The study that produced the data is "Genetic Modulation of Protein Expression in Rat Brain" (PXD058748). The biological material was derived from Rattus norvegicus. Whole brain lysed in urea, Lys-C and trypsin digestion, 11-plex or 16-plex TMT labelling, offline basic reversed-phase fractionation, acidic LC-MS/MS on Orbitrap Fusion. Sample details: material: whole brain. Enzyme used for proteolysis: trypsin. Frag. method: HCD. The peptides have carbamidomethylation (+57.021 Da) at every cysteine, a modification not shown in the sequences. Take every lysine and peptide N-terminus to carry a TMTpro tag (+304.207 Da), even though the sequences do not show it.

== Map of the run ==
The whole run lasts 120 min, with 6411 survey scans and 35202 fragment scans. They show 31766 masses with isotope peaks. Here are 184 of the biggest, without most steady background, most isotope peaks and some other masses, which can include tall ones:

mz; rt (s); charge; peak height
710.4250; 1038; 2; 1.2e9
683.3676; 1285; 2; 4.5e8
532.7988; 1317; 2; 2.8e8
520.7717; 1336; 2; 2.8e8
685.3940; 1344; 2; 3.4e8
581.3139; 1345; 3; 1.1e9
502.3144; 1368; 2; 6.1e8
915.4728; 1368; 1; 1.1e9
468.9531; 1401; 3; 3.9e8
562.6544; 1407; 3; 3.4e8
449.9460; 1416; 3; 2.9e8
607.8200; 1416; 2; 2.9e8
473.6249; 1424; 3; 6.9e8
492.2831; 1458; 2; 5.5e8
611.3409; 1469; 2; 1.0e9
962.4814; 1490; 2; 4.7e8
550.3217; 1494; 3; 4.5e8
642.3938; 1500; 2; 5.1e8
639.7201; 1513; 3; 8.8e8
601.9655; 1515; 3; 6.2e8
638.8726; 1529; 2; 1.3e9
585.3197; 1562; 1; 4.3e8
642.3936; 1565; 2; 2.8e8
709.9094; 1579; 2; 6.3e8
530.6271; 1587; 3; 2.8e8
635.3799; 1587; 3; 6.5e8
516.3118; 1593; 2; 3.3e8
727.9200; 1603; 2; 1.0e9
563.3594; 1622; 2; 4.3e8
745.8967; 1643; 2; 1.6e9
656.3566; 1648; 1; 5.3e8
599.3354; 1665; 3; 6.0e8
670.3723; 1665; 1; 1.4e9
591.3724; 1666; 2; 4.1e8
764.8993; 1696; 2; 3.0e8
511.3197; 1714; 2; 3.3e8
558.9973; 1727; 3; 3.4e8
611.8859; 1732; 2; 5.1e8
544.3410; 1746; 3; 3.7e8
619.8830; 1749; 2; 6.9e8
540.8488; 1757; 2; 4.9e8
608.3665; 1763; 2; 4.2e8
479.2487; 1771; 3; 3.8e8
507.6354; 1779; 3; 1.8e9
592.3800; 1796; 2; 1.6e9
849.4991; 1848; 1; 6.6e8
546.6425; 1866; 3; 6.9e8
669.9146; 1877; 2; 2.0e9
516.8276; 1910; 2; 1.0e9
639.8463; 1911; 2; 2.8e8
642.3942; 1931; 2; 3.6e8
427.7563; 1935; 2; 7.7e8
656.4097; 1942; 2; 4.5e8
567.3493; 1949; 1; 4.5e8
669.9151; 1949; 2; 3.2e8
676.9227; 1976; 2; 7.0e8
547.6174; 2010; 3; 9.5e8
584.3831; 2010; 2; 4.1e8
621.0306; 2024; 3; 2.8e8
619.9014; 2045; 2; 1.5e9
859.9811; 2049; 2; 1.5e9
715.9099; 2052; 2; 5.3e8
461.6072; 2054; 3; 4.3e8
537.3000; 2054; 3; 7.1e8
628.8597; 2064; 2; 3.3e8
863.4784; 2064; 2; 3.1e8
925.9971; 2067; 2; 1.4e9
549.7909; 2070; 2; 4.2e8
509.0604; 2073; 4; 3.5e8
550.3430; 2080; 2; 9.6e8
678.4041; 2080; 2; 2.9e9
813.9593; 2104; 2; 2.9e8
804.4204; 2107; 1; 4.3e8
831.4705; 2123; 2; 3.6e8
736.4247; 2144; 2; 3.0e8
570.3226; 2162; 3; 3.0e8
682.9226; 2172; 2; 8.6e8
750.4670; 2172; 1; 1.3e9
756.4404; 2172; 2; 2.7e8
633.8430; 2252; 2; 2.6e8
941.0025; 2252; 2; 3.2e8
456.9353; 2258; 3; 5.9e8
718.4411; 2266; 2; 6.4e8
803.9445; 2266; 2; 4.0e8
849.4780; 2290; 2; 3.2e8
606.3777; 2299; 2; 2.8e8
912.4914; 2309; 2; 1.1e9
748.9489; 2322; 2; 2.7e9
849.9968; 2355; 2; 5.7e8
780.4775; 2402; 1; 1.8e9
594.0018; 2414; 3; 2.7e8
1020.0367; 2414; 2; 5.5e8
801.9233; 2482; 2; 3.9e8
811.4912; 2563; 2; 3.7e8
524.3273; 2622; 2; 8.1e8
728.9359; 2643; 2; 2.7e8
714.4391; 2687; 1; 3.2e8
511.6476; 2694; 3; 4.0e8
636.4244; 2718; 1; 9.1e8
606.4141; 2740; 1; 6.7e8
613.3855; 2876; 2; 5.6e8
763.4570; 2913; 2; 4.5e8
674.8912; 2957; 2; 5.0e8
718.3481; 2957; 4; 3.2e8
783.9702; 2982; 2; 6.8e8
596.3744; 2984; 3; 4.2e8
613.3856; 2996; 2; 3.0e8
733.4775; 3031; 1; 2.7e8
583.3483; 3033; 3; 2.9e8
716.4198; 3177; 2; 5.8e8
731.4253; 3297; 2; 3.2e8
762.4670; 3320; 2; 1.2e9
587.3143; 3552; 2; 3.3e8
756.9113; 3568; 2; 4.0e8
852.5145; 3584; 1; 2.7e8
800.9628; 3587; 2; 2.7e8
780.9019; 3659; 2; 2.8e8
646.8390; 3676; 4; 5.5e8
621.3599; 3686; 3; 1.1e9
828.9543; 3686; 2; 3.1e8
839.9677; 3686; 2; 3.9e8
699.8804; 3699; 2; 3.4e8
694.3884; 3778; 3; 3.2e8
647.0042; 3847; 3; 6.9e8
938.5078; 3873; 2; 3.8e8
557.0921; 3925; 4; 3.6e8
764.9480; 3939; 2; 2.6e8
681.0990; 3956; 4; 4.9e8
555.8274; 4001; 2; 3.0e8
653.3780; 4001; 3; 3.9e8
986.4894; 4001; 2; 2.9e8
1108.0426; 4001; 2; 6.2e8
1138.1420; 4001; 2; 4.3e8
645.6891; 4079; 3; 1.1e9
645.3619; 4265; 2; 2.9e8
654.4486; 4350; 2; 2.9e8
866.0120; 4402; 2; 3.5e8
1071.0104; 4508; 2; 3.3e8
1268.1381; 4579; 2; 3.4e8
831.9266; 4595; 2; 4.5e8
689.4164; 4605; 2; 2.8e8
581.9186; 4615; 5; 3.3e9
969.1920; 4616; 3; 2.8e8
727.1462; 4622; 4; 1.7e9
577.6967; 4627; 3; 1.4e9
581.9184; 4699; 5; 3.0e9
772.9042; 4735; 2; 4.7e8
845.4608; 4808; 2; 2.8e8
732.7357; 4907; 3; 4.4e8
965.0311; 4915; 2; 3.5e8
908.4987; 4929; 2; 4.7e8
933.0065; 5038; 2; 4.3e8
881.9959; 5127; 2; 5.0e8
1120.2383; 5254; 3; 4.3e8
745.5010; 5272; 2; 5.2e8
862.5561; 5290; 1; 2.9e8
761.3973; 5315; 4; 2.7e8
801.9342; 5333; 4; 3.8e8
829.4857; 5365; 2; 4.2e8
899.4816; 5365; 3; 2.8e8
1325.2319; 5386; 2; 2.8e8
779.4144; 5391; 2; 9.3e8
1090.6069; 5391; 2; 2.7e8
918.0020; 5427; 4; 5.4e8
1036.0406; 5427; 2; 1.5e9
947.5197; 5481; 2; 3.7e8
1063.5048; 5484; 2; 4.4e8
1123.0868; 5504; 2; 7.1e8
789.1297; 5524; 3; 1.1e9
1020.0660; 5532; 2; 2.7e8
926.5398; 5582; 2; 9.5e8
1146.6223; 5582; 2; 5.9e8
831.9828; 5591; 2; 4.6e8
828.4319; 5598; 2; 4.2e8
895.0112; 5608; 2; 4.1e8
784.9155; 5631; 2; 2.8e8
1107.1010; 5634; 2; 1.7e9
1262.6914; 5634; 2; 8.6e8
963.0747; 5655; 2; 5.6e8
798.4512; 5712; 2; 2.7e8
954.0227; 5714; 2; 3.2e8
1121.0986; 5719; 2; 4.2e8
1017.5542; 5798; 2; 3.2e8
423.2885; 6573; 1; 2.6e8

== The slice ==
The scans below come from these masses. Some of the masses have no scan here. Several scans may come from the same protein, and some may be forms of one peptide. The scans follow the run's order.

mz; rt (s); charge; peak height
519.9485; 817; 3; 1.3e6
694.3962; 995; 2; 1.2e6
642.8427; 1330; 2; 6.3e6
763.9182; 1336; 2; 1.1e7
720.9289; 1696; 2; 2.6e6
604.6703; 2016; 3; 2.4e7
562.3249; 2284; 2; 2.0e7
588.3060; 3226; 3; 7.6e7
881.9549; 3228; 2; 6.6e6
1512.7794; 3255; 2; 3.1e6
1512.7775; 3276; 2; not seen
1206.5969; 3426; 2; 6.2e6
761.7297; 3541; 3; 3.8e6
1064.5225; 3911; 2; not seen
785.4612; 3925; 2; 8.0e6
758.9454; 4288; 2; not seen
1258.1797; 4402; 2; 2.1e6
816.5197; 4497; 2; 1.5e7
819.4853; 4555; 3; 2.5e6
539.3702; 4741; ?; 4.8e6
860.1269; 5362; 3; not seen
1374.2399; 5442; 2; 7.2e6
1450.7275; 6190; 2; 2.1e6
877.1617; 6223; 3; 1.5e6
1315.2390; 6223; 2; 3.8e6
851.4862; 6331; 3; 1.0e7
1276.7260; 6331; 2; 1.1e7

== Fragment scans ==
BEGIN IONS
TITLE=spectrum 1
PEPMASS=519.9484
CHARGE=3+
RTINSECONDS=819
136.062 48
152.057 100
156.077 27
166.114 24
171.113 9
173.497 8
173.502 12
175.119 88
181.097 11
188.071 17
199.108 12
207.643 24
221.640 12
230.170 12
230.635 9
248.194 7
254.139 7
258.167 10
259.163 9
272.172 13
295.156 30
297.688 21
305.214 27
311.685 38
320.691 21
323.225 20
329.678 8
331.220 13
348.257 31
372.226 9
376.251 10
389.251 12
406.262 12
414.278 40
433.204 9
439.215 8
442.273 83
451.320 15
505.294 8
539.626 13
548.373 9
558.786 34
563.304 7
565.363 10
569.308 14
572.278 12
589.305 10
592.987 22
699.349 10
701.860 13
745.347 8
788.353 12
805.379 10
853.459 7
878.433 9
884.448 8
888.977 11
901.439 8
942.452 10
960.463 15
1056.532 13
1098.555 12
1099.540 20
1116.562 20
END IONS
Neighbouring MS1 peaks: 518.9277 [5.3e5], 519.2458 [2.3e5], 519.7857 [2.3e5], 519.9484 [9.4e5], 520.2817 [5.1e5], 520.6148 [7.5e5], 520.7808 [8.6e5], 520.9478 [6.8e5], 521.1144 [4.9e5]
Ion assignments: 166.114 [y(2)++], 171.113 [internal PT-CO], 175.119 [y(1)], 181.097 [internal PT-H2O], 199.108 [internal PT], 221.640 [b(1)++], 230.635 [y(3)++], 295.156 [y(4)++], 305.214 [tag ion], 311.685 [b(3)-H2O++], 320.691 [b(3)++], 331.220 [y(2)], 414.278 [a(1)], 442.273 [b(1)], 558.786 [y(9)++], 572.278 [y(4)-NH3], 589.305 [y(4)], 788.353 [y(6)-NH3], 805.379 [y(6)], 901.439 [y(7)-NH3], 1099.540 [y(9)-NH3], 1116.562 [y(9)]
Sequences that fit:
* HPTITDEERR | very high, 99%
Source protein: Vesicular glutamate transporter 2 (Slc17a6, Q9JI12)

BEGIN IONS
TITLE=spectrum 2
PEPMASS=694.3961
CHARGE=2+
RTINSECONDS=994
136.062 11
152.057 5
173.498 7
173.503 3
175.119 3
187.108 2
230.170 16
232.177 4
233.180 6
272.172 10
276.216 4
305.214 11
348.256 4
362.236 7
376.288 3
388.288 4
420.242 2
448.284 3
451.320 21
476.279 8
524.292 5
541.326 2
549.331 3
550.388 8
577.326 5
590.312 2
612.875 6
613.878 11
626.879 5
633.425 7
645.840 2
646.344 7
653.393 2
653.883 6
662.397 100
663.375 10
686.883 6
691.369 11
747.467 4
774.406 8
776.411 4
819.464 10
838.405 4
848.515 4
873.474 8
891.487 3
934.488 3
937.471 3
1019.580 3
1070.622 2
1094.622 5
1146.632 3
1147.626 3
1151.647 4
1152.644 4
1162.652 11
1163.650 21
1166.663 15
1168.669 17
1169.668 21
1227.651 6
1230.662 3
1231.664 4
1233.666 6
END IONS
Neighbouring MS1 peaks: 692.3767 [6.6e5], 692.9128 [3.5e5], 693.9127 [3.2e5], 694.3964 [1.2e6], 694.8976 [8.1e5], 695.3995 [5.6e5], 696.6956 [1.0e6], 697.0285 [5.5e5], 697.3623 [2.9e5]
Ion assignments: 305.214 [tag ion], 362.236 [b(1)], 448.284 [a(2)], 451.320 [y(1)], 476.279 [b(2)], 549.331 [a(3)], 550.388 [y(2)], 577.326 [b(3)], 633.425 [y(3)-CH4SO], 662.397 [precursor-CH4SO++], 663.375 [a(4)], 691.369 [b(4)], 747.467 [y(4)-CH4SO], 774.406 [b(5)-CH4SO], 838.405 [b(5)], 848.515 [y(5)-CH4SO], 873.474 [b(6)-CH4SO], 937.471 [b(6)]
Sequences that fit:
* GNTNM(ox)VK | high, 90%
Source protein: Ankyrin 2 (Ank2, A0A0G2KAS9)

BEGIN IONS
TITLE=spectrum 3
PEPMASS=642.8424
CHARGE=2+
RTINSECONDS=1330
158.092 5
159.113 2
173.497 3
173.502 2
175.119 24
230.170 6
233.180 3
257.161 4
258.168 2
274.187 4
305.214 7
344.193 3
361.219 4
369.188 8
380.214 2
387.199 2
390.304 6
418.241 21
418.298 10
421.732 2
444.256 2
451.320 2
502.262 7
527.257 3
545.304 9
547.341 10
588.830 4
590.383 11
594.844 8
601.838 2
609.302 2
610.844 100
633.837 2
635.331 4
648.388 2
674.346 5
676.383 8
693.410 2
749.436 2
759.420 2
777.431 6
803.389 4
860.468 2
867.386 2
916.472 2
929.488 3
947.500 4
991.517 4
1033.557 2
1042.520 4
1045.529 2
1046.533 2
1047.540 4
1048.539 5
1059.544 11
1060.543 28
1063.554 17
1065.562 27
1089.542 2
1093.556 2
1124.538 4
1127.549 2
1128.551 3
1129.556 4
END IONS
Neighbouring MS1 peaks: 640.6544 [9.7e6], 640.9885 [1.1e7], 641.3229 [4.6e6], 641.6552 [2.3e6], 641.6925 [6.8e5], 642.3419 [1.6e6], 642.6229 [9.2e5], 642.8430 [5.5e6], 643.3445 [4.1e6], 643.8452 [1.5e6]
Ion assignments: 158.092 [y(1)-NH3], 175.119 [y(1)], 257.161 [y(2)-NH3], 274.187 [y(2)], 305.214 [tag ion], 344.193 [y(3)-NH3], 361.219 [y(3)], 390.304 [a(1)], 418.298 [b(1)], 444.256 [y(4)-CH4SO], 545.304 [y(5)-CH4SO], 547.341 [b(2)], 609.302 [y(5)], 610.844 [precursor-CH4SO++], 633.837 [precursor-H2O++], 648.388 [a(3)], 674.346 [y(6)-CH4SO], 676.383 [b(3)], 749.436 [a(4)], 759.420 [b(4)-H2O], 777.431 [b(4)], 803.389 [y(7)-CH4SO], 860.468 [b(5)-CH4SO], 867.386 [y(7)], 947.500 [b(6)-CH4SO]
Sequences that fit:
* IEETM(ox)SVR | very high, 99%
Source protein: Ankyrin 2 (Ank2, A0A0G2KAS9)

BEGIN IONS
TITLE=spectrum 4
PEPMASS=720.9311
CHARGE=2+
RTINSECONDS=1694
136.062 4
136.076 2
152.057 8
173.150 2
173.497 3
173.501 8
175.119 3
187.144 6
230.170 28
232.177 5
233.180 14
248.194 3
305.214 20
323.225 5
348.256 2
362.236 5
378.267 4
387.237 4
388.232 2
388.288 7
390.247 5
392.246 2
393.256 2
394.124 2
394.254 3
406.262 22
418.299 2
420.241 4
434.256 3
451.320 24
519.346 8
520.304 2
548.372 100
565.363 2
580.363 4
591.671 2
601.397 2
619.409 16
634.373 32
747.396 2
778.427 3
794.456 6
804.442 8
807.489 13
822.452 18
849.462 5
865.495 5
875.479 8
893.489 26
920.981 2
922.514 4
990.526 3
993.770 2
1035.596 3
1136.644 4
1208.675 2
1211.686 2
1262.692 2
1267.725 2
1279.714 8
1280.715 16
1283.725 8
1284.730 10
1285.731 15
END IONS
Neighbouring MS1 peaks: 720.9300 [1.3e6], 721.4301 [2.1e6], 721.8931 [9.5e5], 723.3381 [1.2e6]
Ion assignments: 305.214 [tag ion], 378.267 [a(1)], 406.262 [b(1)], 451.320 [y(1)], 519.346 [b(2)], 548.372 [y(2)], 601.397 [y(3)-H2O], 619.409 [y(3)], 634.373 [b(3)], 794.456 [a(5)], 804.442 [b(5)-H2O], 807.489 [y(5)], 822.452 [b(5)], 865.495 [a(6)], 875.479 [b(6)-H2O], 893.489 [b(6)], 922.514 [y(6)], 1035.596 [y(7)]
Sequences that fit:
* TLDSTAPK | very high, 99%
Source protein: Unconventional myosin-IXa (Myo9a, Q9Z1N3)

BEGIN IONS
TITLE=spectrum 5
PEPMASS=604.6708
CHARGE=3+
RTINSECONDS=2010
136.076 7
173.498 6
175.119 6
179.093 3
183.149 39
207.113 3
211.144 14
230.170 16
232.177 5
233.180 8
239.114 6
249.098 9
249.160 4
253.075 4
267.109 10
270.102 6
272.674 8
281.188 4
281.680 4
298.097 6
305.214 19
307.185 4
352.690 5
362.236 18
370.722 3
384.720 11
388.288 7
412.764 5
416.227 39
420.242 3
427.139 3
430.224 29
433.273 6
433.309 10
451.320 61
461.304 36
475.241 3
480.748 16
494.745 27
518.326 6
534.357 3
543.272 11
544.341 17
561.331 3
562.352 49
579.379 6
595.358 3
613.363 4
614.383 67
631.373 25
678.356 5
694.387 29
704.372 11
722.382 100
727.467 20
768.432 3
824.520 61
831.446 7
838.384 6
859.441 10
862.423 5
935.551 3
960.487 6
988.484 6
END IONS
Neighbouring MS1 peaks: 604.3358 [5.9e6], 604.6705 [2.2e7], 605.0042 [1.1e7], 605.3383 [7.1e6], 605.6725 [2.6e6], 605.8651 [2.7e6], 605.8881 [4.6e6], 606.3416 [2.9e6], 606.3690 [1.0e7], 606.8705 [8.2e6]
Ion assignments: 136.076 [imm. Y], 183.149 [internal PL-CO], 211.144 [internal PL], 239.114 [internal HE-CO], 249.098 [internal HE-H2O], 267.109 [internal HE], 270.102 [internal CH-CO], 298.097 [internal CH], 305.214 [tag ion], 362.236 [b(1)], 412.764 [y(4)++], 427.139 [internal CHE], 430.224 [b(5)++], 433.309 [a(2)], 451.320 [y(1)], 461.304 [b(2)], 494.745 [b(6)++], 534.357 [a(3)], 543.272 [b(7)++], 544.341 [b(3)-H2O], 562.352 [b(3)], 614.383 [y(2)], 694.387 [a(4)], 704.372 [b(4)-H2O], 722.382 [b(4)], 727.467 [y(3)], 824.520 [y(4)], 831.446 [a(5)], 859.441 [b(5)], 935.551 [y(5)-H2O], 960.487 [a(6)], 988.484 [b(6)]
Sequences that fit:
* GVTCHEPLYK | very high, 99%
Source protein: Contactin-associated protein 1 (Cntnap1, P97846)

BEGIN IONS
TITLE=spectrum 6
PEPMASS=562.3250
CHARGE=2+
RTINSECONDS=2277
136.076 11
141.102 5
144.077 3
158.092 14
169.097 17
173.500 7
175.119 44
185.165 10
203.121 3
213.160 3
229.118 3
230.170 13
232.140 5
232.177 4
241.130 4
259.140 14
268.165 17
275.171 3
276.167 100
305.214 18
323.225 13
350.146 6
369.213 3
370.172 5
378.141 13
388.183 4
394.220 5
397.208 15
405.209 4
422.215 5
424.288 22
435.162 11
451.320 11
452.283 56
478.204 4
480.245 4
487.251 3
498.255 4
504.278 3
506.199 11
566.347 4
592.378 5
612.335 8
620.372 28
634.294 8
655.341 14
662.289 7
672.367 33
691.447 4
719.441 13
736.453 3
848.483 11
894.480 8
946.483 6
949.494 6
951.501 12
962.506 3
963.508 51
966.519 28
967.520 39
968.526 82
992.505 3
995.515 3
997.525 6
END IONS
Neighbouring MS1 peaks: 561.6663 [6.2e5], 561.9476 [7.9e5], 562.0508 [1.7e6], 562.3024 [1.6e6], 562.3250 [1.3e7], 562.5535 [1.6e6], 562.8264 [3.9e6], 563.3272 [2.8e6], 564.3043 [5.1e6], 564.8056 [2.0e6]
Ion assignments: 141.102 [internal PA-CO], 158.092 [y(1)-NH3], 169.097 [internal PA], 175.119 [y(1)], 229.118 [internal VE], 259.140 [y(2)-NH3], 268.165 [internal PAV], 276.167 [y(2)], 305.214 [tag ion], 388.183 [y(3)-NH3], 397.208 [internal PAVE], 405.209 [y(3)], 424.288 [a(1)], 452.283 [b(1)], 487.251 [y(4)-NH3], 498.255 [internal PAVET], 504.278 [y(4)], 592.378 [a(3)], 620.372 [b(3)], 655.341 [y(6)-NH3], 672.367 [y(6)], 691.447 [a(4)], 719.441 [b(4)], 848.483 [b(5)]
Sequences that fit:
* FPAVETR | very high, 99%
Source protein: Nck-associated protein 1 (Nckap1, P55161)

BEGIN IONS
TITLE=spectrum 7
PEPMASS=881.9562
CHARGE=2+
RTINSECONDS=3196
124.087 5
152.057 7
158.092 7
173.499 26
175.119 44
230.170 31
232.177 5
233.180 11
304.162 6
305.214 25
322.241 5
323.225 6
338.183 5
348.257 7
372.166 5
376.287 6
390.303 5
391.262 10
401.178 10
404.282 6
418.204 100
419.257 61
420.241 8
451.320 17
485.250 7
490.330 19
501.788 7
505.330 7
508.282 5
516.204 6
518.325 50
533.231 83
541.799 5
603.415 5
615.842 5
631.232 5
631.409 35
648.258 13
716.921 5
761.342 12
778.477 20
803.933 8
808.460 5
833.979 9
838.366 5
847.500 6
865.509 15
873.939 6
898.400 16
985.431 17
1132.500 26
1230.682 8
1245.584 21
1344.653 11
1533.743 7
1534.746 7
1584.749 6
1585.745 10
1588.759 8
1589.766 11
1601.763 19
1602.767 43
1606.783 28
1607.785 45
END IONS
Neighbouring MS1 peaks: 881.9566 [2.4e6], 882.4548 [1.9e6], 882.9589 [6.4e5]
Ion assignments: 158.092 [y(1)-NH3], 175.119 [y(1)], 304.162 [y(2)], 305.214 [tag ion], 338.183 [internal SHL], 372.166 [y(6)-H2O++], 391.262 [a(1)], 401.178 [y(3)-NH3], 418.204 [y(3)], 419.257 [b(1)], 485.250 [internal LFSH], 490.330 [a(2)], 501.788 [b(6)++], 516.204 [y(4)-NH3], 518.325 [b(2)], 533.231 [y(4)], 603.415 [a(3)], 615.842 [b(8)++], 631.232 [y(5)-NH3], 631.409 [b(3)], 648.258 [y(5)], 761.342 [y(6)], 778.477 [b(4)], 847.500 [b(5)-H2O], 865.509 [b(5)], 898.400 [y(7)], 985.431 [y(8)], 1132.500 [y(9)], 1230.682 [b(8)], 1245.584 [y(10)], 1344.653 [y(11)]
Sequences that fit:
* NVLFSHLDDNER | very high, 99%
Source protein: cAMP-dependent protein kinase type I-alpha regulatory subunit (Prkar1a, P09456) (or a close relative)

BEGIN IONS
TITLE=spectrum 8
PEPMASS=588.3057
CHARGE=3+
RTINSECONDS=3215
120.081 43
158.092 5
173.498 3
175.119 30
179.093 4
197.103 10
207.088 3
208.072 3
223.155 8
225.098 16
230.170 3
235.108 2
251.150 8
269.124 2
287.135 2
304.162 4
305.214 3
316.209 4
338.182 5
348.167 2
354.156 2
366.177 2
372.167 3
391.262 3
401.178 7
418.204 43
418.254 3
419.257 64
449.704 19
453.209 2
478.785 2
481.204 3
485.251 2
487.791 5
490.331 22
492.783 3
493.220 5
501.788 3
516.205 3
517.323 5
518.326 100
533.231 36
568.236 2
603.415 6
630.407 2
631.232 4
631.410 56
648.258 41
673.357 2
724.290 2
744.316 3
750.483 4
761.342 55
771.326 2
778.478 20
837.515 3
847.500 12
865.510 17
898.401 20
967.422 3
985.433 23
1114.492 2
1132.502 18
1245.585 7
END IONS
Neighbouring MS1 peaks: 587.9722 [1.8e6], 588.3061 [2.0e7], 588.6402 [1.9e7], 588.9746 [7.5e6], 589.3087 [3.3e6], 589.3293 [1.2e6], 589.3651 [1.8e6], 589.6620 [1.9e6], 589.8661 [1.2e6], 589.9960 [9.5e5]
The same neutral mass as scan 7, in a different charge state and at about the same time. Recurring here: scan 7's y(3), y(4), y(5), y(6), y(7), y(8), y(9) and y(10).
Ion assignments: 120.081 [imm. F], 158.092 [y(1)-NH3], 175.119 [y(1)], 197.103 [internal SH-CO], 207.088 [internal SH-H2O], 223.155 [internal HL-CO], 225.098 [internal SH], 235.108 [internal FS], 251.150 [internal HL], 287.135 [y(2)-NH3], 304.162 [y(2)], 305.214 [tag ion], 338.182 [internal SHL], 366.177 [internal HLD], 372.167 [y(6)-H2O++], 391.262 [a(1)], 401.178 [y(3)-NH3], 418.204 [y(3)], 419.257 [b(1)], 449.704 [y(7)++], 453.209 [internal SHLD], 481.204 [internal HLDD], 485.251 [internal LFSH], 490.331 [a(2)], 492.783 [b(6)-H2O++], 493.220 [y(8)++], 501.788 [b(6)++], 516.205 [y(4)-NH3], 518.326 [b(2)], 533.231 [y(4)], 603.415 [a(3)], 631.232 [y(5)-NH3], 631.410 [b(3)], 648.258 [y(5)], 673.357 [b(9)++], 744.316 [y(6)-NH3], 750.483 [a(4)], 761.342 [y(6)], 778.478 [b(4)], 837.515 [a(5)], 847.500 [b(5)-H2O], 865.510 [b(5)], 898.401 [y(7)], 967.422 [y(8)-H2O], 985.433 [y(8)], 1114.492 [y(9)-H2O], 1132.502 [y(9)], 1245.585 [y(10)]
Sequences that fit:
* NVLFSHLDDNER | very high, 99%
Source protein: cAMP-dependent protein kinase type I-alpha regulatory subunit (Prkar1a, P09456) (or a close relative)

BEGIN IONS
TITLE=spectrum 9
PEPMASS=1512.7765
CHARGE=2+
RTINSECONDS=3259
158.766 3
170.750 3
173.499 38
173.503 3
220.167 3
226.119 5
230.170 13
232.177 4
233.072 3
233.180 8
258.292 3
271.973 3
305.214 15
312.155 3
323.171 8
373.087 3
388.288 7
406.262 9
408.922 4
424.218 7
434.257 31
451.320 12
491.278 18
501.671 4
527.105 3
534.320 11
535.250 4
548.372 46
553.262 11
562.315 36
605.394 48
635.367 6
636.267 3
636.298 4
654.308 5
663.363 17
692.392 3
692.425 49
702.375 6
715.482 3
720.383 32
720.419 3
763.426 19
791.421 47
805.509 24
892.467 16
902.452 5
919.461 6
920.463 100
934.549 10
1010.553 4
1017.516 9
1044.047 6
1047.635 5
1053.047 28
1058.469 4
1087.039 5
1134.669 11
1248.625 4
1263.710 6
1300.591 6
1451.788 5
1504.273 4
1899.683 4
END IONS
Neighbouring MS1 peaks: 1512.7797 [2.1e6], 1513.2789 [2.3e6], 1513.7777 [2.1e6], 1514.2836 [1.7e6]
Ion assignments: 226.119 [internal PQ], 305.214 [tag ion], 323.171 [internal PPQ], 406.262 [a(1)], 424.218 [internal PPQT], 434.257 [b(1)], 451.320 [y(1)], 491.278 [b(2)], 534.320 [a(3)], 548.372 [y(2)], 553.262 [internal PPQTE], 562.315 [b(3)], 605.394 [y(3)], 635.367 [a(4)], 654.308 [internal PPQTET], 663.363 [b(4)], 692.392 [a(5)], 692.425 [y(4)], 702.375 [b(5)-H2O], 720.383 [b(5)], 763.426 [a(6)], 791.421 [b(6)], 805.509 [y(5)], 892.467 [a(7)], 902.452 [b(7)-H2O], 920.463 [b(7)], 934.549 [y(6)], 1017.516 [b(8)], 1044.047 [y(17)-H2O++], 1047.635 [y(7)], 1053.047 [y(17)++], 1134.669 [y(8)], 1263.710 [y(9)], 1451.788 [y(11)], 1504.273 [precursor-NH3++]
Sequences that fit:
* EGATGAEPPQTETTSESLELSGPK | very high, 99%
Source protein: Ankyrin 2 (Ank2, A0A0G2KAS9)

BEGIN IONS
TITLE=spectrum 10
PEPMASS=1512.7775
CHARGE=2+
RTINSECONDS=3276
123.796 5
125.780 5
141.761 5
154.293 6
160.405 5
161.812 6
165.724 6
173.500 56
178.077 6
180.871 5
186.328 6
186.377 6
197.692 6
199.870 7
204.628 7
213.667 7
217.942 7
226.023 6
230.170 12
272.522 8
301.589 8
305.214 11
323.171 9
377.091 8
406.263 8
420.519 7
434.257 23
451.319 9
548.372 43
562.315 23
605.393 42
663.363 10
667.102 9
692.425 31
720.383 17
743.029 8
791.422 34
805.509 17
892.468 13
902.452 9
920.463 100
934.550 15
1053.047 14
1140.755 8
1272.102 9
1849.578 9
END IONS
The same precursor as scan 9 and at about the same time. Shared peaks include that scan's b(7), y(1), y(2), y(3), y(4), y(5), y(6) and y(17)++.
Ion assignments: 305.214 [tag ion], 323.171 [internal PPQ], 406.263 [a(1)], 434.257 [b(1)], 451.319 [y(1)], 548.372 [y(2)], 562.315 [b(3)], 605.393 [y(3)], 663.363 [b(4)], 692.425 [y(4)], 720.383 [b(5)], 791.422 [b(6)], 805.509 [y(5)], 892.468 [a(7)], 902.452 [b(7)-H2O], 920.463 [b(7)], 934.550 [y(6)], 1053.047 [y(17)++]
Sequences that fit:
* EGATGAEPPQTETTSESLELSGPK | very high, 99%
Source protein: Ankyrin 2 (Ank2, A0A0G2KAS9)

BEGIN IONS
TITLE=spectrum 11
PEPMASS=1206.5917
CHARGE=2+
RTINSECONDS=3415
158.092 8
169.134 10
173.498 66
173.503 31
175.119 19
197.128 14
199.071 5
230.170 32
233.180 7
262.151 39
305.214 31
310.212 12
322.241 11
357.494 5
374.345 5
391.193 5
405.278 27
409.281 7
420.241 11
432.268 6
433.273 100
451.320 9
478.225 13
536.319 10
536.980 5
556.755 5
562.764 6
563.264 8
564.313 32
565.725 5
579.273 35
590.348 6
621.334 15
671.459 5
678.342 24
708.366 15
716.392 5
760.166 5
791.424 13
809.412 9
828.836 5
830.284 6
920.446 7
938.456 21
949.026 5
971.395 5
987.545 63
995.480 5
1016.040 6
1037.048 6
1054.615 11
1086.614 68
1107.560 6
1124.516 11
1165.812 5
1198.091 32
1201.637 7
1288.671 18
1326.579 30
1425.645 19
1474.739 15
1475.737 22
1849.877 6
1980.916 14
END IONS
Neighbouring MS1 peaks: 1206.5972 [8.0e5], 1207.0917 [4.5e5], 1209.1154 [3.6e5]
Ion assignments: 158.092 [y(1)-NH3], 169.134 [internal VP-CO], 175.119 [y(1)], 197.128 [internal VP], 262.151 [y(2)], 305.214 [tag ion], 310.212 [internal PVL], 391.193 [y(3)], 405.278 [a(1)], 409.281 [internal VPVL], 433.273 [b(1)], 478.225 [y(4)], 536.319 [a(2)], 564.313 [b(2)], 579.273 [y(5)], 621.334 [b(3)], 678.342 [y(6)], 708.366 [b(4)], 791.424 [y(7)], 809.412 [b(5)], 920.446 [b(6)-H2O], 938.456 [b(6)], 987.545 [y(9)], 995.480 [b(7)], 1086.614 [y(10)], 1124.516 [b(8)], 1198.091 [precursor-NH3++], 1201.637 [y(11)], 1288.671 [y(12)], 1326.579 [b(10)], 1425.645 [b(11)], 1474.739 [y(14)], 1475.737 [y(14) isotope]
Sequences that fit:
* QMGSTEGESDVPVLVTSESR | very high, 99%
Source protein: Ankyrin 2 (Ank2, A0A0G2KAS9)

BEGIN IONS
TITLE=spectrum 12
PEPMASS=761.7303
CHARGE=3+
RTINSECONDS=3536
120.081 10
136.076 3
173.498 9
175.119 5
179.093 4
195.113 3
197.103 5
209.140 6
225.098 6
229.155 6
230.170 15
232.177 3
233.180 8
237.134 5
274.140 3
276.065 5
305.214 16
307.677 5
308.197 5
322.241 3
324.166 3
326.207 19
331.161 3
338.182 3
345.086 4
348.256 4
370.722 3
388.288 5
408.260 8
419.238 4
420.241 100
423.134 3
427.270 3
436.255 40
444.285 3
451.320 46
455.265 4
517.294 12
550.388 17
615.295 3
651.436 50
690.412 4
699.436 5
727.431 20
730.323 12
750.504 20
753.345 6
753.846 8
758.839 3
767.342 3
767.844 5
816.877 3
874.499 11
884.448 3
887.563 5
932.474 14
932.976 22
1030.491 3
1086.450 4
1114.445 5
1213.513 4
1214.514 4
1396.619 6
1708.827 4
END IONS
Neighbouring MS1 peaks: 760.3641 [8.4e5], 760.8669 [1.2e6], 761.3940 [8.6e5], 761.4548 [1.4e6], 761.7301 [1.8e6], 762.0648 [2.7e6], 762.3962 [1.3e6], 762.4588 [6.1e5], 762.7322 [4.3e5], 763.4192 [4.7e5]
Ion assignments: 120.081 [imm. F], 195.113 [internal PP], 197.103 [internal SH-CO], 209.140 [internal HV-CO], 225.098 [internal SH], 237.134 [internal HV], 276.065 [internal CD], 305.214 [tag ion], 308.197 [internal PPL], 324.166 [internal SHV], 338.182 [internal HVT], 420.241 [b(1)], 423.134 [internal FCD], 444.285 [y(5)++], 451.320 [y(1)], 455.265 [internal PPLF], 517.294 [b(2)], 550.388 [y(2)], 615.295 [internal PPLFC], 651.436 [y(3)], 699.436 [a(4)], 727.431 [b(4)], 730.323 [internal PPLFCD], 750.504 [y(4)], 767.342 [b(10)++], 767.844 [b(10)++ isotope], 816.877 [b(11)++], 874.499 [b(5)], 887.563 [y(5)], 932.474 [y(13)++], 932.976 [y(13)++ isotope], 1396.619 [b(9)]
Sequences that fit:
* DPPLFCDCSHVTVK | very high, 99%
Source protein: STAM-binding protein (Stambp, Q8R424)

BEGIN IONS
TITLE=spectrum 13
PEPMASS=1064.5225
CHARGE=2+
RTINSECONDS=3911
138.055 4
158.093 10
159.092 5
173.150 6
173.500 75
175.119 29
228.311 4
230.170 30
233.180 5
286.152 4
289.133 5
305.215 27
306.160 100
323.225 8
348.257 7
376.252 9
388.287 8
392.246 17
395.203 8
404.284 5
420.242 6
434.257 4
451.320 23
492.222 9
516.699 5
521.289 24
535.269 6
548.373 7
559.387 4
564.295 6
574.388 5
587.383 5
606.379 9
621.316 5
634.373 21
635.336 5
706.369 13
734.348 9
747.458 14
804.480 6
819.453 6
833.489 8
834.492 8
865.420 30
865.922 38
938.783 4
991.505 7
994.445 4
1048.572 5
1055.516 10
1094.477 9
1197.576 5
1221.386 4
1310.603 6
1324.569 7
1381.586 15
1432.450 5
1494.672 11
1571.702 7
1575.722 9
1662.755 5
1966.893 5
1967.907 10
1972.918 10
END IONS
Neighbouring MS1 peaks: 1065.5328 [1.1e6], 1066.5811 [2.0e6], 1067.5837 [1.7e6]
Ion assignments: 158.093 [y(1)-NH3], 175.119 [y(1)], 289.133 [y(2)-NH3], 305.215 [tag ion], 306.160 [y(2)], 392.246 [b(1)], 492.222 [y(4)], 521.289 [b(2)], 606.379 [a(3)], 634.373 [b(3)], 734.348 [y(6)], 747.458 [b(4)], 804.480 [b(5)], 1055.516 [precursor-H2O++], 1094.477 [y(10)], 1324.569 [y(12)], 1381.586 [y(13)], 1494.672 [y(14)]
Sequences that fit:
* SELLGTESSGELEADMR | very high, 99%
Source protein: Vesicle transport protein USE1 (Use1, A0A8I6A1D9)

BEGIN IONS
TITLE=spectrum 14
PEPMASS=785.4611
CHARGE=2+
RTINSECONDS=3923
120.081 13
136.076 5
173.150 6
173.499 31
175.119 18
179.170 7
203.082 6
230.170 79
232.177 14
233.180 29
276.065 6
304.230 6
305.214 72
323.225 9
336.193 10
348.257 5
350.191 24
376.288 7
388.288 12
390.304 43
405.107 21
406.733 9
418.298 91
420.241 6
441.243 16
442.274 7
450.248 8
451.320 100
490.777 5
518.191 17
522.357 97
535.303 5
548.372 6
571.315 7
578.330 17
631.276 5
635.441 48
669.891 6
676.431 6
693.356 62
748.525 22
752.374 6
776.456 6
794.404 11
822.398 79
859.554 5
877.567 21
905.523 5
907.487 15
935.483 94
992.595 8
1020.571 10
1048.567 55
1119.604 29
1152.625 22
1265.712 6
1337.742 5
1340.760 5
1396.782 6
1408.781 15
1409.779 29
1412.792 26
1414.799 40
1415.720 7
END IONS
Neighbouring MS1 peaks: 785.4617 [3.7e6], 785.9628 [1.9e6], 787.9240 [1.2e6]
Ion assignments: 276.065 [internal CD], 305.214 [tag ion], 390.304 [a(1)], 405.107 [internal CDE], 418.298 [b(1)], 451.320 [y(1)], 518.191 [internal CDEL], 522.357 [y(2)], 578.330 [b(2)], 635.441 [y(3)], 693.356 [b(3)], 748.525 [y(4)], 776.456 [precursor-H2O++], 794.404 [a(4)], 822.398 [b(4)], 859.554 [y(5)-H2O], 877.567 [y(5)], 907.487 [a(5)], 935.483 [b(5)], 992.595 [y(6)], 1020.571 [a(6)], 1048.567 [b(6)], 1119.604 [b(7)], 1152.625 [y(7)]
Sequences that fit:
* ICDELIAK | very high, 99%
Source protein: Transforming, acidic coiled-coil containing protein 2 (Tacc2, A0A0G2K598)

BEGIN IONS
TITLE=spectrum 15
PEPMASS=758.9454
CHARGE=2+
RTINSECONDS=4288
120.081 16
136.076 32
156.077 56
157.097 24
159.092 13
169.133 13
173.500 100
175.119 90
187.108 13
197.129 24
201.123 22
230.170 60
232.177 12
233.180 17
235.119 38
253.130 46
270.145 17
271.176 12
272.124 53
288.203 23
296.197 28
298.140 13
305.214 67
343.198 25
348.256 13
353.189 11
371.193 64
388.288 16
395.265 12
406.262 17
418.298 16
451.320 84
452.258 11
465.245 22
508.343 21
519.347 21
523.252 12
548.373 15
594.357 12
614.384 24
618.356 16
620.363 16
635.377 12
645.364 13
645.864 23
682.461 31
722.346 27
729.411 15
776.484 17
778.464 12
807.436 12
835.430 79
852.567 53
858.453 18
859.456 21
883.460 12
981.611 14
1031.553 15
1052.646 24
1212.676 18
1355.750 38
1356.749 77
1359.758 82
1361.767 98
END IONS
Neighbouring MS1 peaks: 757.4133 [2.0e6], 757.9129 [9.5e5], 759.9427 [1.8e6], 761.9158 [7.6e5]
Ion assignments: 175.119 [y(1)], 271.176 [y(2)-NH3], 288.203 [y(2)], 296.197 [internal PVV], 305.214 [tag ion], 371.193 [internal AEGL], 395.265 [internal PVVV], 465.245 [b(1)], 682.461 [y(6)], 722.346 [b(4)], 807.436 [a(5)], 835.430 [b(5)], 852.567 [y(8)], 981.611 [y(9)], 1031.553 [b(7)], 1052.646 [y(10)]
Sequences that fit:
* CAEGLPVVVIR | very high, 99%
Source protein: Cytoplasmic tRNA 2-thiolation protein 2 (Ctu2, Q3B7U4)

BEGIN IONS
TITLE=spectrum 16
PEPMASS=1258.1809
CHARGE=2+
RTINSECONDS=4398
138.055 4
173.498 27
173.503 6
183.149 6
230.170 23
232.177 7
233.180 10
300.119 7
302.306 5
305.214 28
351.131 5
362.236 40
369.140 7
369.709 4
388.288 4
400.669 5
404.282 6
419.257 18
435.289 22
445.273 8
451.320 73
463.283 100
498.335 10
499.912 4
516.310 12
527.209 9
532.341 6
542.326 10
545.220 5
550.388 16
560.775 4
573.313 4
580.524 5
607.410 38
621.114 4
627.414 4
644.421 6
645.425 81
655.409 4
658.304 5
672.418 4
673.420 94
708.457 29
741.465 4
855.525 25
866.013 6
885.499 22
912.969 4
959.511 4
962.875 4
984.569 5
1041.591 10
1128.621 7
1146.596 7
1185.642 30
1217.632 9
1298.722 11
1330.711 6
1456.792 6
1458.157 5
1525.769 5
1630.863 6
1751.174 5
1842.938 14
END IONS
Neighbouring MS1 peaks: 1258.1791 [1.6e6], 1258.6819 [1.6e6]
Ion assignments: 300.119 [internal PDS], 305.214 [tag ion], 362.236 [b(1)], 435.289 [a(2)], 445.273 [b(2)-H2O], 451.320 [y(1)], 463.283 [b(2)], 532.341 [a(3)], 542.326 [b(3)-H2O], 545.220 [internal PDSSSA], 550.388 [y(2)], 607.410 [y(3)], 645.425 [a(4)], 655.409 [b(4)-H2O], 673.420 [b(4)], 708.457 [y(4)], 855.525 [y(5)], 885.499 [b(6)], 912.969 [y(16)-H2O++], 984.569 [y(6)], 1041.591 [y(7)], 1128.621 [y(8)], 1146.596 [b(9)], 1185.642 [y(9)], 1217.632 [b(10)], 1298.722 [y(10)], 1330.711 [b(11)], 1456.792 [y(12)], 1630.863 [y(14)], 1842.938 [y(16)]
Sequences that fit:
* GTPIPDSSSALGSGEFTGVK | very high, 99%
Source protein: Epidermal growth factor receptor substrate 15-like 1 (Eps15l1, A0A8I6A726)

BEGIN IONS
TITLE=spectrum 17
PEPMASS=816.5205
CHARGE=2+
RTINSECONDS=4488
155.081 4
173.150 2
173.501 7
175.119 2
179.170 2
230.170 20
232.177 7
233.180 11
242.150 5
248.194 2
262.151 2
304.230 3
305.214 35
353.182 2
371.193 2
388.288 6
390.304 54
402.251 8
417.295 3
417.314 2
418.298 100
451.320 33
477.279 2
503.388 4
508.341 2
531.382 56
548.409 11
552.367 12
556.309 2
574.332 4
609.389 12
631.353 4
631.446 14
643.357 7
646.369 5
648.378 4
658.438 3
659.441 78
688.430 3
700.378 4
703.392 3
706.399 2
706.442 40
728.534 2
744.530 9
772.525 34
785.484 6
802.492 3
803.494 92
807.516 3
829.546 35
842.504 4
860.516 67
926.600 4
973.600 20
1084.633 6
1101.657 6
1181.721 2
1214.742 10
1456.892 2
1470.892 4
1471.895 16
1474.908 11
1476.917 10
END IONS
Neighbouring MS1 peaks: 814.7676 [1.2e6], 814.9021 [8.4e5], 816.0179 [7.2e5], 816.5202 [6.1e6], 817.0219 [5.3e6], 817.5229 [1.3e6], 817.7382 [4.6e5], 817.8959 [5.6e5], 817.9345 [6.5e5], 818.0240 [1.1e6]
Ion assignments: 155.081 [internal GP], 242.150 [internal LQ], 305.214 [tag ion], 353.182 [internal PPGT], 390.304 [a(1)], 402.251 [y(5)++], 418.298 [b(1)], 451.320 [y(1)], 503.388 [a(2)], 531.382 [b(2)], 552.367 [y(2)], 609.389 [y(3)], 631.446 [a(3)], 659.441 [b(3)], 688.430 [y(4)-H2O], 706.442 [y(4)], 744.530 [a(4)], 772.525 [b(4)], 785.484 [y(5)-H2O], 803.494 [y(5)], 807.516 [precursor-H2O++], 829.546 [b(5)], 842.504 [y(6)-H2O], 860.516 [y(6)], 926.600 [b(6)], 973.600 [y(7)], 1084.633 [y(8)-NH3], 1101.657 [y(8)], 1181.721 [b(9)], 1214.742 [y(9)]
Sequences that fit:
* ILQLGPPGTK | very high, 99%
Source protein: Ankyrin 2 (Ank2, A0A0G2KAS9)

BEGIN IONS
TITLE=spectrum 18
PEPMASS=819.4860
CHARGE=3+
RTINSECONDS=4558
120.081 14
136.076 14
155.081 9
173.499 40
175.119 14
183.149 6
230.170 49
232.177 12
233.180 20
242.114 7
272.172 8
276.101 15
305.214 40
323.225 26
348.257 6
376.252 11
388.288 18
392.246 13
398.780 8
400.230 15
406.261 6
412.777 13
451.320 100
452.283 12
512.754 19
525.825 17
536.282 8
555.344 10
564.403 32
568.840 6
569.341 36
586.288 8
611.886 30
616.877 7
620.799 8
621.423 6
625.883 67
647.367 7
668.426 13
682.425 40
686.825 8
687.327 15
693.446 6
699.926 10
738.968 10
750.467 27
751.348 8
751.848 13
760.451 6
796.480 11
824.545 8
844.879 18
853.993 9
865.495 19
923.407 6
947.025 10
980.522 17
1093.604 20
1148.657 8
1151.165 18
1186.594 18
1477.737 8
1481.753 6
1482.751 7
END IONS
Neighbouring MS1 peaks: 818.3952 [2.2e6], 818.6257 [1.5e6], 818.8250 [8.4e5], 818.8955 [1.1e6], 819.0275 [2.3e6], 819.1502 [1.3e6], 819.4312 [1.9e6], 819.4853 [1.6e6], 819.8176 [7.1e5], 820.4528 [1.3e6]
Ion assignments: 305.214 [tag ion], 392.246 [b(1)], 412.777 [b(2)++], 451.320 [y(1)], 525.825 [b(4)++], 564.403 [y(2)], 569.341 [b(5)++], 616.877 [b(6)-H2O++], 625.883 [b(6)++], 682.425 [b(7)++], 693.446 [y(3)], 738.968 [b(8)++], 750.467 [y(4)], 796.480 [b(9)++], 824.545 [b(2)], 853.993 [b(10)++], 865.495 [y(5)], 947.025 [b(12)++], 980.522 [y(6)], 1093.604 [y(7)]
Sequences that fit:
* SKPESLILDDGELK | very high, 99%
Source protein: Unconventional myosin-IXa (Myo9a, Q9Z1N3)

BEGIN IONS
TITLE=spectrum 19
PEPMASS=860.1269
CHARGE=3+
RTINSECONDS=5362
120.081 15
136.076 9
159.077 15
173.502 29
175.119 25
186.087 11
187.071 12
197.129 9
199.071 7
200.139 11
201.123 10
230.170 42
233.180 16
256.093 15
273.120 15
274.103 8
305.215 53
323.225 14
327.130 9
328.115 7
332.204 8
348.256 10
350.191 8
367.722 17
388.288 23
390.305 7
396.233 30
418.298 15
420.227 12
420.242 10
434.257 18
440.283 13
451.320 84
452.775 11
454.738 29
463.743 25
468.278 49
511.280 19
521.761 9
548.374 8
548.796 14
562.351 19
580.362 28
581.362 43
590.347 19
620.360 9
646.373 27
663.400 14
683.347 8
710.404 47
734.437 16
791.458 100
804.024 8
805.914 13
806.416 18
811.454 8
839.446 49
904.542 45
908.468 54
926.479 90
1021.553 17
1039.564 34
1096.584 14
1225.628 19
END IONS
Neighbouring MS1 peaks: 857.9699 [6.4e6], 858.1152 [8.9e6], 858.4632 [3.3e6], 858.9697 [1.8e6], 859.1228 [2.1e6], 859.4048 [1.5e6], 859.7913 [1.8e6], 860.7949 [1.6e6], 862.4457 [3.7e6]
Ion assignments: 136.076 [imm. Y], 256.093 [internal GES-H2O], 273.120 [internal SAN], 274.103 [internal GES], 305.215 [tag ion], 440.283 [a(1)], 451.320 [y(1)], 468.278 [b(1)], 562.351 [y(2)-H2O], 580.362 [y(2)], 581.362 [b(2)], 663.400 [y(3)-CH4SO], 710.404 [b(3)], 734.437 [y(4)-CH4SO], 791.458 [y(5)-CH4SO], 811.454 [a(4)], 839.446 [b(4)], 904.542 [y(6)-CH4SO], 908.468 [b(5)-H2O], 926.479 [b(5)], 1021.553 [b(6)-H2O], 1039.564 [b(6)], 1096.584 [b(7)], 1225.628 [b(8)]
Sequences that fit:
* YIEESIGESANLLGAM(ox)EK | very high, 99%
Source protein: Vesicular glutamate transporter 2 (Slc17a6, Q9JI12)

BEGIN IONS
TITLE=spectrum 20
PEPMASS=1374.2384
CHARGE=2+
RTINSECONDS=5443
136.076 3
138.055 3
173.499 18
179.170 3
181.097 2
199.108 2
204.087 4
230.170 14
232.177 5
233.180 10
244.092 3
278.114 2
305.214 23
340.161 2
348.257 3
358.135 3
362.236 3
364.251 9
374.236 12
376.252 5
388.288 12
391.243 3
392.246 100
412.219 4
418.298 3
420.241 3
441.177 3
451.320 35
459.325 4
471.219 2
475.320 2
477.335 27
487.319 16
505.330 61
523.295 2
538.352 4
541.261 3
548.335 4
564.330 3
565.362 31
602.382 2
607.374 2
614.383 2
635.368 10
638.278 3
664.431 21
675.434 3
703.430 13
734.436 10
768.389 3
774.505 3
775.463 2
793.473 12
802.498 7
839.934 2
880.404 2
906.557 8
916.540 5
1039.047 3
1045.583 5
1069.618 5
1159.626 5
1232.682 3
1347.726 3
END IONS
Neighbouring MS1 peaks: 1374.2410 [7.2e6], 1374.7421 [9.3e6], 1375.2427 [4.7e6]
Ion assignments: 136.076 [imm. Y], 181.097 [internal PT-H2O], 199.108 [internal PT], 244.092 [internal NE], 278.114 [internal NY], 305.214 [tag ion], 358.135 [internal NEN], 364.251 [a(1)], 392.246 [b(1)], 412.219 [internal PTVN], 441.177 [internal NYY], 451.320 [y(1)], 471.219 [internal NENL], 477.335 [a(2)], 487.319 [b(2)-H2O], 505.330 [b(2)], 541.261 [internal PTVNE], 548.335 [y(2)-NH3], 565.362 [y(2)], 602.382 [b(3)], 664.431 [y(3)], 675.434 [a(4)], 703.430 [b(4)], 774.505 [a(5)], 775.463 [y(4)-H2O], 793.473 [y(4)], 802.498 [b(5)], 906.557 [y(5)], 916.540 [b(6)], 1045.583 [b(7)], 1069.618 [y(6)], 1159.626 [b(8)], 1232.682 [y(7)]
Sequences that fit:
* SIPTVNENLENYYLEVNK | very high, 99%
Source protein: Lumican (Lum, P51886)

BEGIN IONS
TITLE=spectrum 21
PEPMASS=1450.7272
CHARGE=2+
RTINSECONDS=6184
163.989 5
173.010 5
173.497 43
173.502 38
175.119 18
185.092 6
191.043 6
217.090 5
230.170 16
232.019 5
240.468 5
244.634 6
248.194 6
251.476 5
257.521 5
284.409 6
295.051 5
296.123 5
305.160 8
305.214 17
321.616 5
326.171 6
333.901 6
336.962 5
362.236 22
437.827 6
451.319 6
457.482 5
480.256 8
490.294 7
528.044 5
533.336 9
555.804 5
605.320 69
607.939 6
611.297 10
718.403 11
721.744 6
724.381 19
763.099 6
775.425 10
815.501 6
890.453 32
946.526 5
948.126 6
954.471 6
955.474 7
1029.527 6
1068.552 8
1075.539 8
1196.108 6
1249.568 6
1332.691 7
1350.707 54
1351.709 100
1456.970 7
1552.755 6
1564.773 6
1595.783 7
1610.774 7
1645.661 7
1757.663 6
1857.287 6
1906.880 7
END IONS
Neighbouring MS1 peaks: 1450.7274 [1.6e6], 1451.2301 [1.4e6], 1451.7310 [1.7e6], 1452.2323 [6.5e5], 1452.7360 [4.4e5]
Ion assignments: 175.119 [y(1)], 305.160 [y(2)-NH3], 305.214 [tag ion], 362.236 [b(1)], 480.256 [y(4)], 490.294 [b(2)], 605.320 [b(3)], 611.297 [y(5)], 718.403 [b(4)], 724.381 [y(6)], 775.425 [b(5)], 890.453 [b(6)], 954.471 [y(8)], 955.474 [y(17)++], 1332.691 [y(12)-H2O], 1350.707 [y(12)]
Sequences that fit:
* GQDLGDTTTLEDPSVITEIMSAFR | very high, 99%
Source protein: Acetyl-coenzyme A synthetase (Acss1, D3ZZN3)

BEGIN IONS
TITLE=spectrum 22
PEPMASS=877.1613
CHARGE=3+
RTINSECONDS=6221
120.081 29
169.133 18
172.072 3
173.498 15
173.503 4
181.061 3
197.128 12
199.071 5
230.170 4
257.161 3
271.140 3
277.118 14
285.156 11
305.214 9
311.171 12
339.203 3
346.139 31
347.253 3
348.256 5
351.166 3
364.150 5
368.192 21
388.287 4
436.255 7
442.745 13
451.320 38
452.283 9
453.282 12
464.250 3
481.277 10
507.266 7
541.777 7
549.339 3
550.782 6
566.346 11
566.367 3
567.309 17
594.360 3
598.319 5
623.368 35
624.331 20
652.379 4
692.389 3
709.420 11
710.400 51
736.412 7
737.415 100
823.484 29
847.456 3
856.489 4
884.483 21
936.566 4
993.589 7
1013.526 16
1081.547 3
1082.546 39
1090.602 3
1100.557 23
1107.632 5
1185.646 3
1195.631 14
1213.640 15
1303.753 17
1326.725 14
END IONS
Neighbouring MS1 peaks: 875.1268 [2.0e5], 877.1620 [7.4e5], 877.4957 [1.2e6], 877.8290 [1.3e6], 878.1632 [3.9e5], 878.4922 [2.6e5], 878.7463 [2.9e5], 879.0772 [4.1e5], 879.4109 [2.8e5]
Ion assignments: 120.081 [imm. F], 169.133 [internal PV-CO], 172.072 [internal NG], 197.128 [internal PV], 271.140 [internal VNG], 277.118 [internal FE], 285.156 [internal NGL], 305.214 [tag ion], 311.171 [internal PVN], 346.139 [internal FES-H2O], 364.150 [internal FES], 368.192 [internal PVNG], 451.320 [y(1)], 452.283 [b(1)], 481.277 [internal PVNGL], 566.346 [y(2)], 567.309 [b(2)], 594.360 [internal PVNGLL], 623.368 [y(3)], 624.331 [b(3)], 652.379 [y(10)++], 692.389 [y(4)-H2O], 709.420 [a(4)], 710.400 [y(4)], 737.415 [b(4)], 823.484 [y(5)], 856.489 [a(5)], 884.483 [b(5)], 936.566 [y(6)], 993.589 [y(7)], 1013.526 [b(6)], 1082.546 [b(7)-H2O], 1090.602 [y(8)-NH3], 1100.557 [b(7)], 1107.632 [y(8)], 1185.646 [a(8)], 1195.631 [b(8)-H2O], 1213.640 [b(8)], 1303.753 [y(10)], 1326.725 [b(9)]
Sequences that fit:
* FDGIFESLLPVNGLLSGDK | very high, 99%
Source protein: Epidermal growth factor receptor substrate 15-like 1 (Eps15l1, A0A8I6A726)

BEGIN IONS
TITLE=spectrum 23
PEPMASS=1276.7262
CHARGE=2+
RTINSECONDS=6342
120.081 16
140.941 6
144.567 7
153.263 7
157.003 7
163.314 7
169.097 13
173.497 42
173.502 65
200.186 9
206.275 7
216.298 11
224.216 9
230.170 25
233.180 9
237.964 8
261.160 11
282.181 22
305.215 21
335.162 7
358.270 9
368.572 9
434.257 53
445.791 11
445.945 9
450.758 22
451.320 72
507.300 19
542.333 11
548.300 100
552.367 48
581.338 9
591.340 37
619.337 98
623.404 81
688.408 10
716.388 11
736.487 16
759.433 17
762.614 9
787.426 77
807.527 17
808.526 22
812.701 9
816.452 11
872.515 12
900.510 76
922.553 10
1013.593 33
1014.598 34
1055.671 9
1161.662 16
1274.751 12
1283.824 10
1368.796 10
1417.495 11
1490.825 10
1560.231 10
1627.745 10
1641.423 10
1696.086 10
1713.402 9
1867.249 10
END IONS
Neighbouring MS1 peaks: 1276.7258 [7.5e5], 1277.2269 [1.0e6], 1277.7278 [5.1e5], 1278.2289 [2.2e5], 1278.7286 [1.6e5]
Ion assignments: 120.081 [imm. F], 169.097 [internal AP], 261.160 [internal IF], 282.181 [internal PAI], 305.215 [tag ion], 434.257 [b(1)], 451.320 [y(1)], 542.333 [internal PAIIF], 548.300 [b(2)], 552.367 [y(2)], 591.340 [a(3)], 619.337 [b(3)], 623.404 [y(3)], 716.388 [b(4)], 736.487 [y(4)], 759.433 [a(5)], 787.426 [b(5)], 807.527 [y(5)], 872.515 [a(6)], 900.510 [b(6)], 922.553 [y(6)], 1013.593 [b(7)], 1014.598 [b(7) isotope]
Sequences that fit:
* ENAPAIIFIDEIDAIATK | very high, 99%
Source protein: 26S proteasome regulatory subunit 6B (Psmc4, Q63570)

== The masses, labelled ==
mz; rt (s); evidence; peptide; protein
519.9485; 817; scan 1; HPTITDEERR; Slc17a6
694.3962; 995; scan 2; GNTNM(ox)VK; Ank2
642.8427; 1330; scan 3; IEETM(ox)SVR; Ank2
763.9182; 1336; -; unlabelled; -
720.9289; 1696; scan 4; TLDSTAPK; Myo9a
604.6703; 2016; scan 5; GVTCHEPLYK; Cntnap1
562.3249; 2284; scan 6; FPAVETR; Nckap1
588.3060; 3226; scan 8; NVLFSHLDDNER; Prkar1a (or a close relative)
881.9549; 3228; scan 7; NVLFSHLDDNER; Prkar1a (or a close relative)
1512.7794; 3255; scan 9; EGATGAEPPQTETTSESLELSGPK; Ank2
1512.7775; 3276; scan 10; EGATGAEPPQTETTSESLELSGPK; Ank2
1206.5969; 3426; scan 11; QMGSTEGESDVPVLVTSESR; Ank2
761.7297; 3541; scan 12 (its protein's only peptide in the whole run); DPPLFCDCSHVTVK; Stambp (rests on one peptide)
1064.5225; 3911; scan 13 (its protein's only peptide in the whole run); SELLGTESSGELEADMR; Use1 (rests on one peptide)
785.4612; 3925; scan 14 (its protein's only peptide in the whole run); ICDELIAK; Tacc2 (rests on one peptide)
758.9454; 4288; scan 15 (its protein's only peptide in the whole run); CAEGLPVVVIR; Ctu2 (rests on one peptide)
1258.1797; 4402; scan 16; GTPIPDSSSALGSGEFTGVK; Eps15l1
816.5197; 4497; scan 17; ILQLGPPGTK; Ank2
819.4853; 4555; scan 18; SKPESLILDDGELK; Myo9a
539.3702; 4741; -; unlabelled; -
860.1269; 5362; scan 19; YIEESIGESANLLGAM(ox)EK; Slc17a6
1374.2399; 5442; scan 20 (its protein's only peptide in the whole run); SIPTVNENLENYYLEVNK; Lum (rests on one peptide)
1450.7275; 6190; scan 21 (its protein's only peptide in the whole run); GQDLGDTTTLEDPSVITEIMSAFR; Acss1 (rests on one peptide)
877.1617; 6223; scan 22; FDGIFESLLPVNGLLSGDK; Eps15l1
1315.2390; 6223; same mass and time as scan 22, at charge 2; FDGIFESLLPVNGLLSGDK; Eps15l1
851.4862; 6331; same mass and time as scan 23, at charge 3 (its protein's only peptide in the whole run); ENAPAIIFIDEIDAIATK; Psmc4 (rests on one peptide)
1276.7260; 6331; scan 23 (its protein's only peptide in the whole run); ENAPAIIFIDEIDAIATK; Psmc4 (rests on one peptide)

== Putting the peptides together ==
- Scans 1 and 19: 2 peptides of Vesicular glutamate transporter 2 (Slc17a6, Q9JI12). These scans cover residues 271-298 of its 582 residues.
- Scans 2, 3, 9, 10, 11 and 17: 5 peptides of Ankyrin 2 (Ank2, A0A0G2KAS9). These scans cover residues 292-298, 1078-1087, 1992-1999, 2651-2670 and 3160-3183 of its 4013 residues.
- Scans 4 and 18: 2 peptides of Unconventional myosin-IXa (Myo9a, Q9Z1N3). These scans cover residues 1343-1356 and 2038-2045 of its 2626 residues.
- Scans 16 and 22: 2 peptides of Epidermal growth factor receptor substrate 15-like 1 (Eps15l1, A0A8I6A726). These scans cover residues 131-149 and 365-384 of its 925 residues.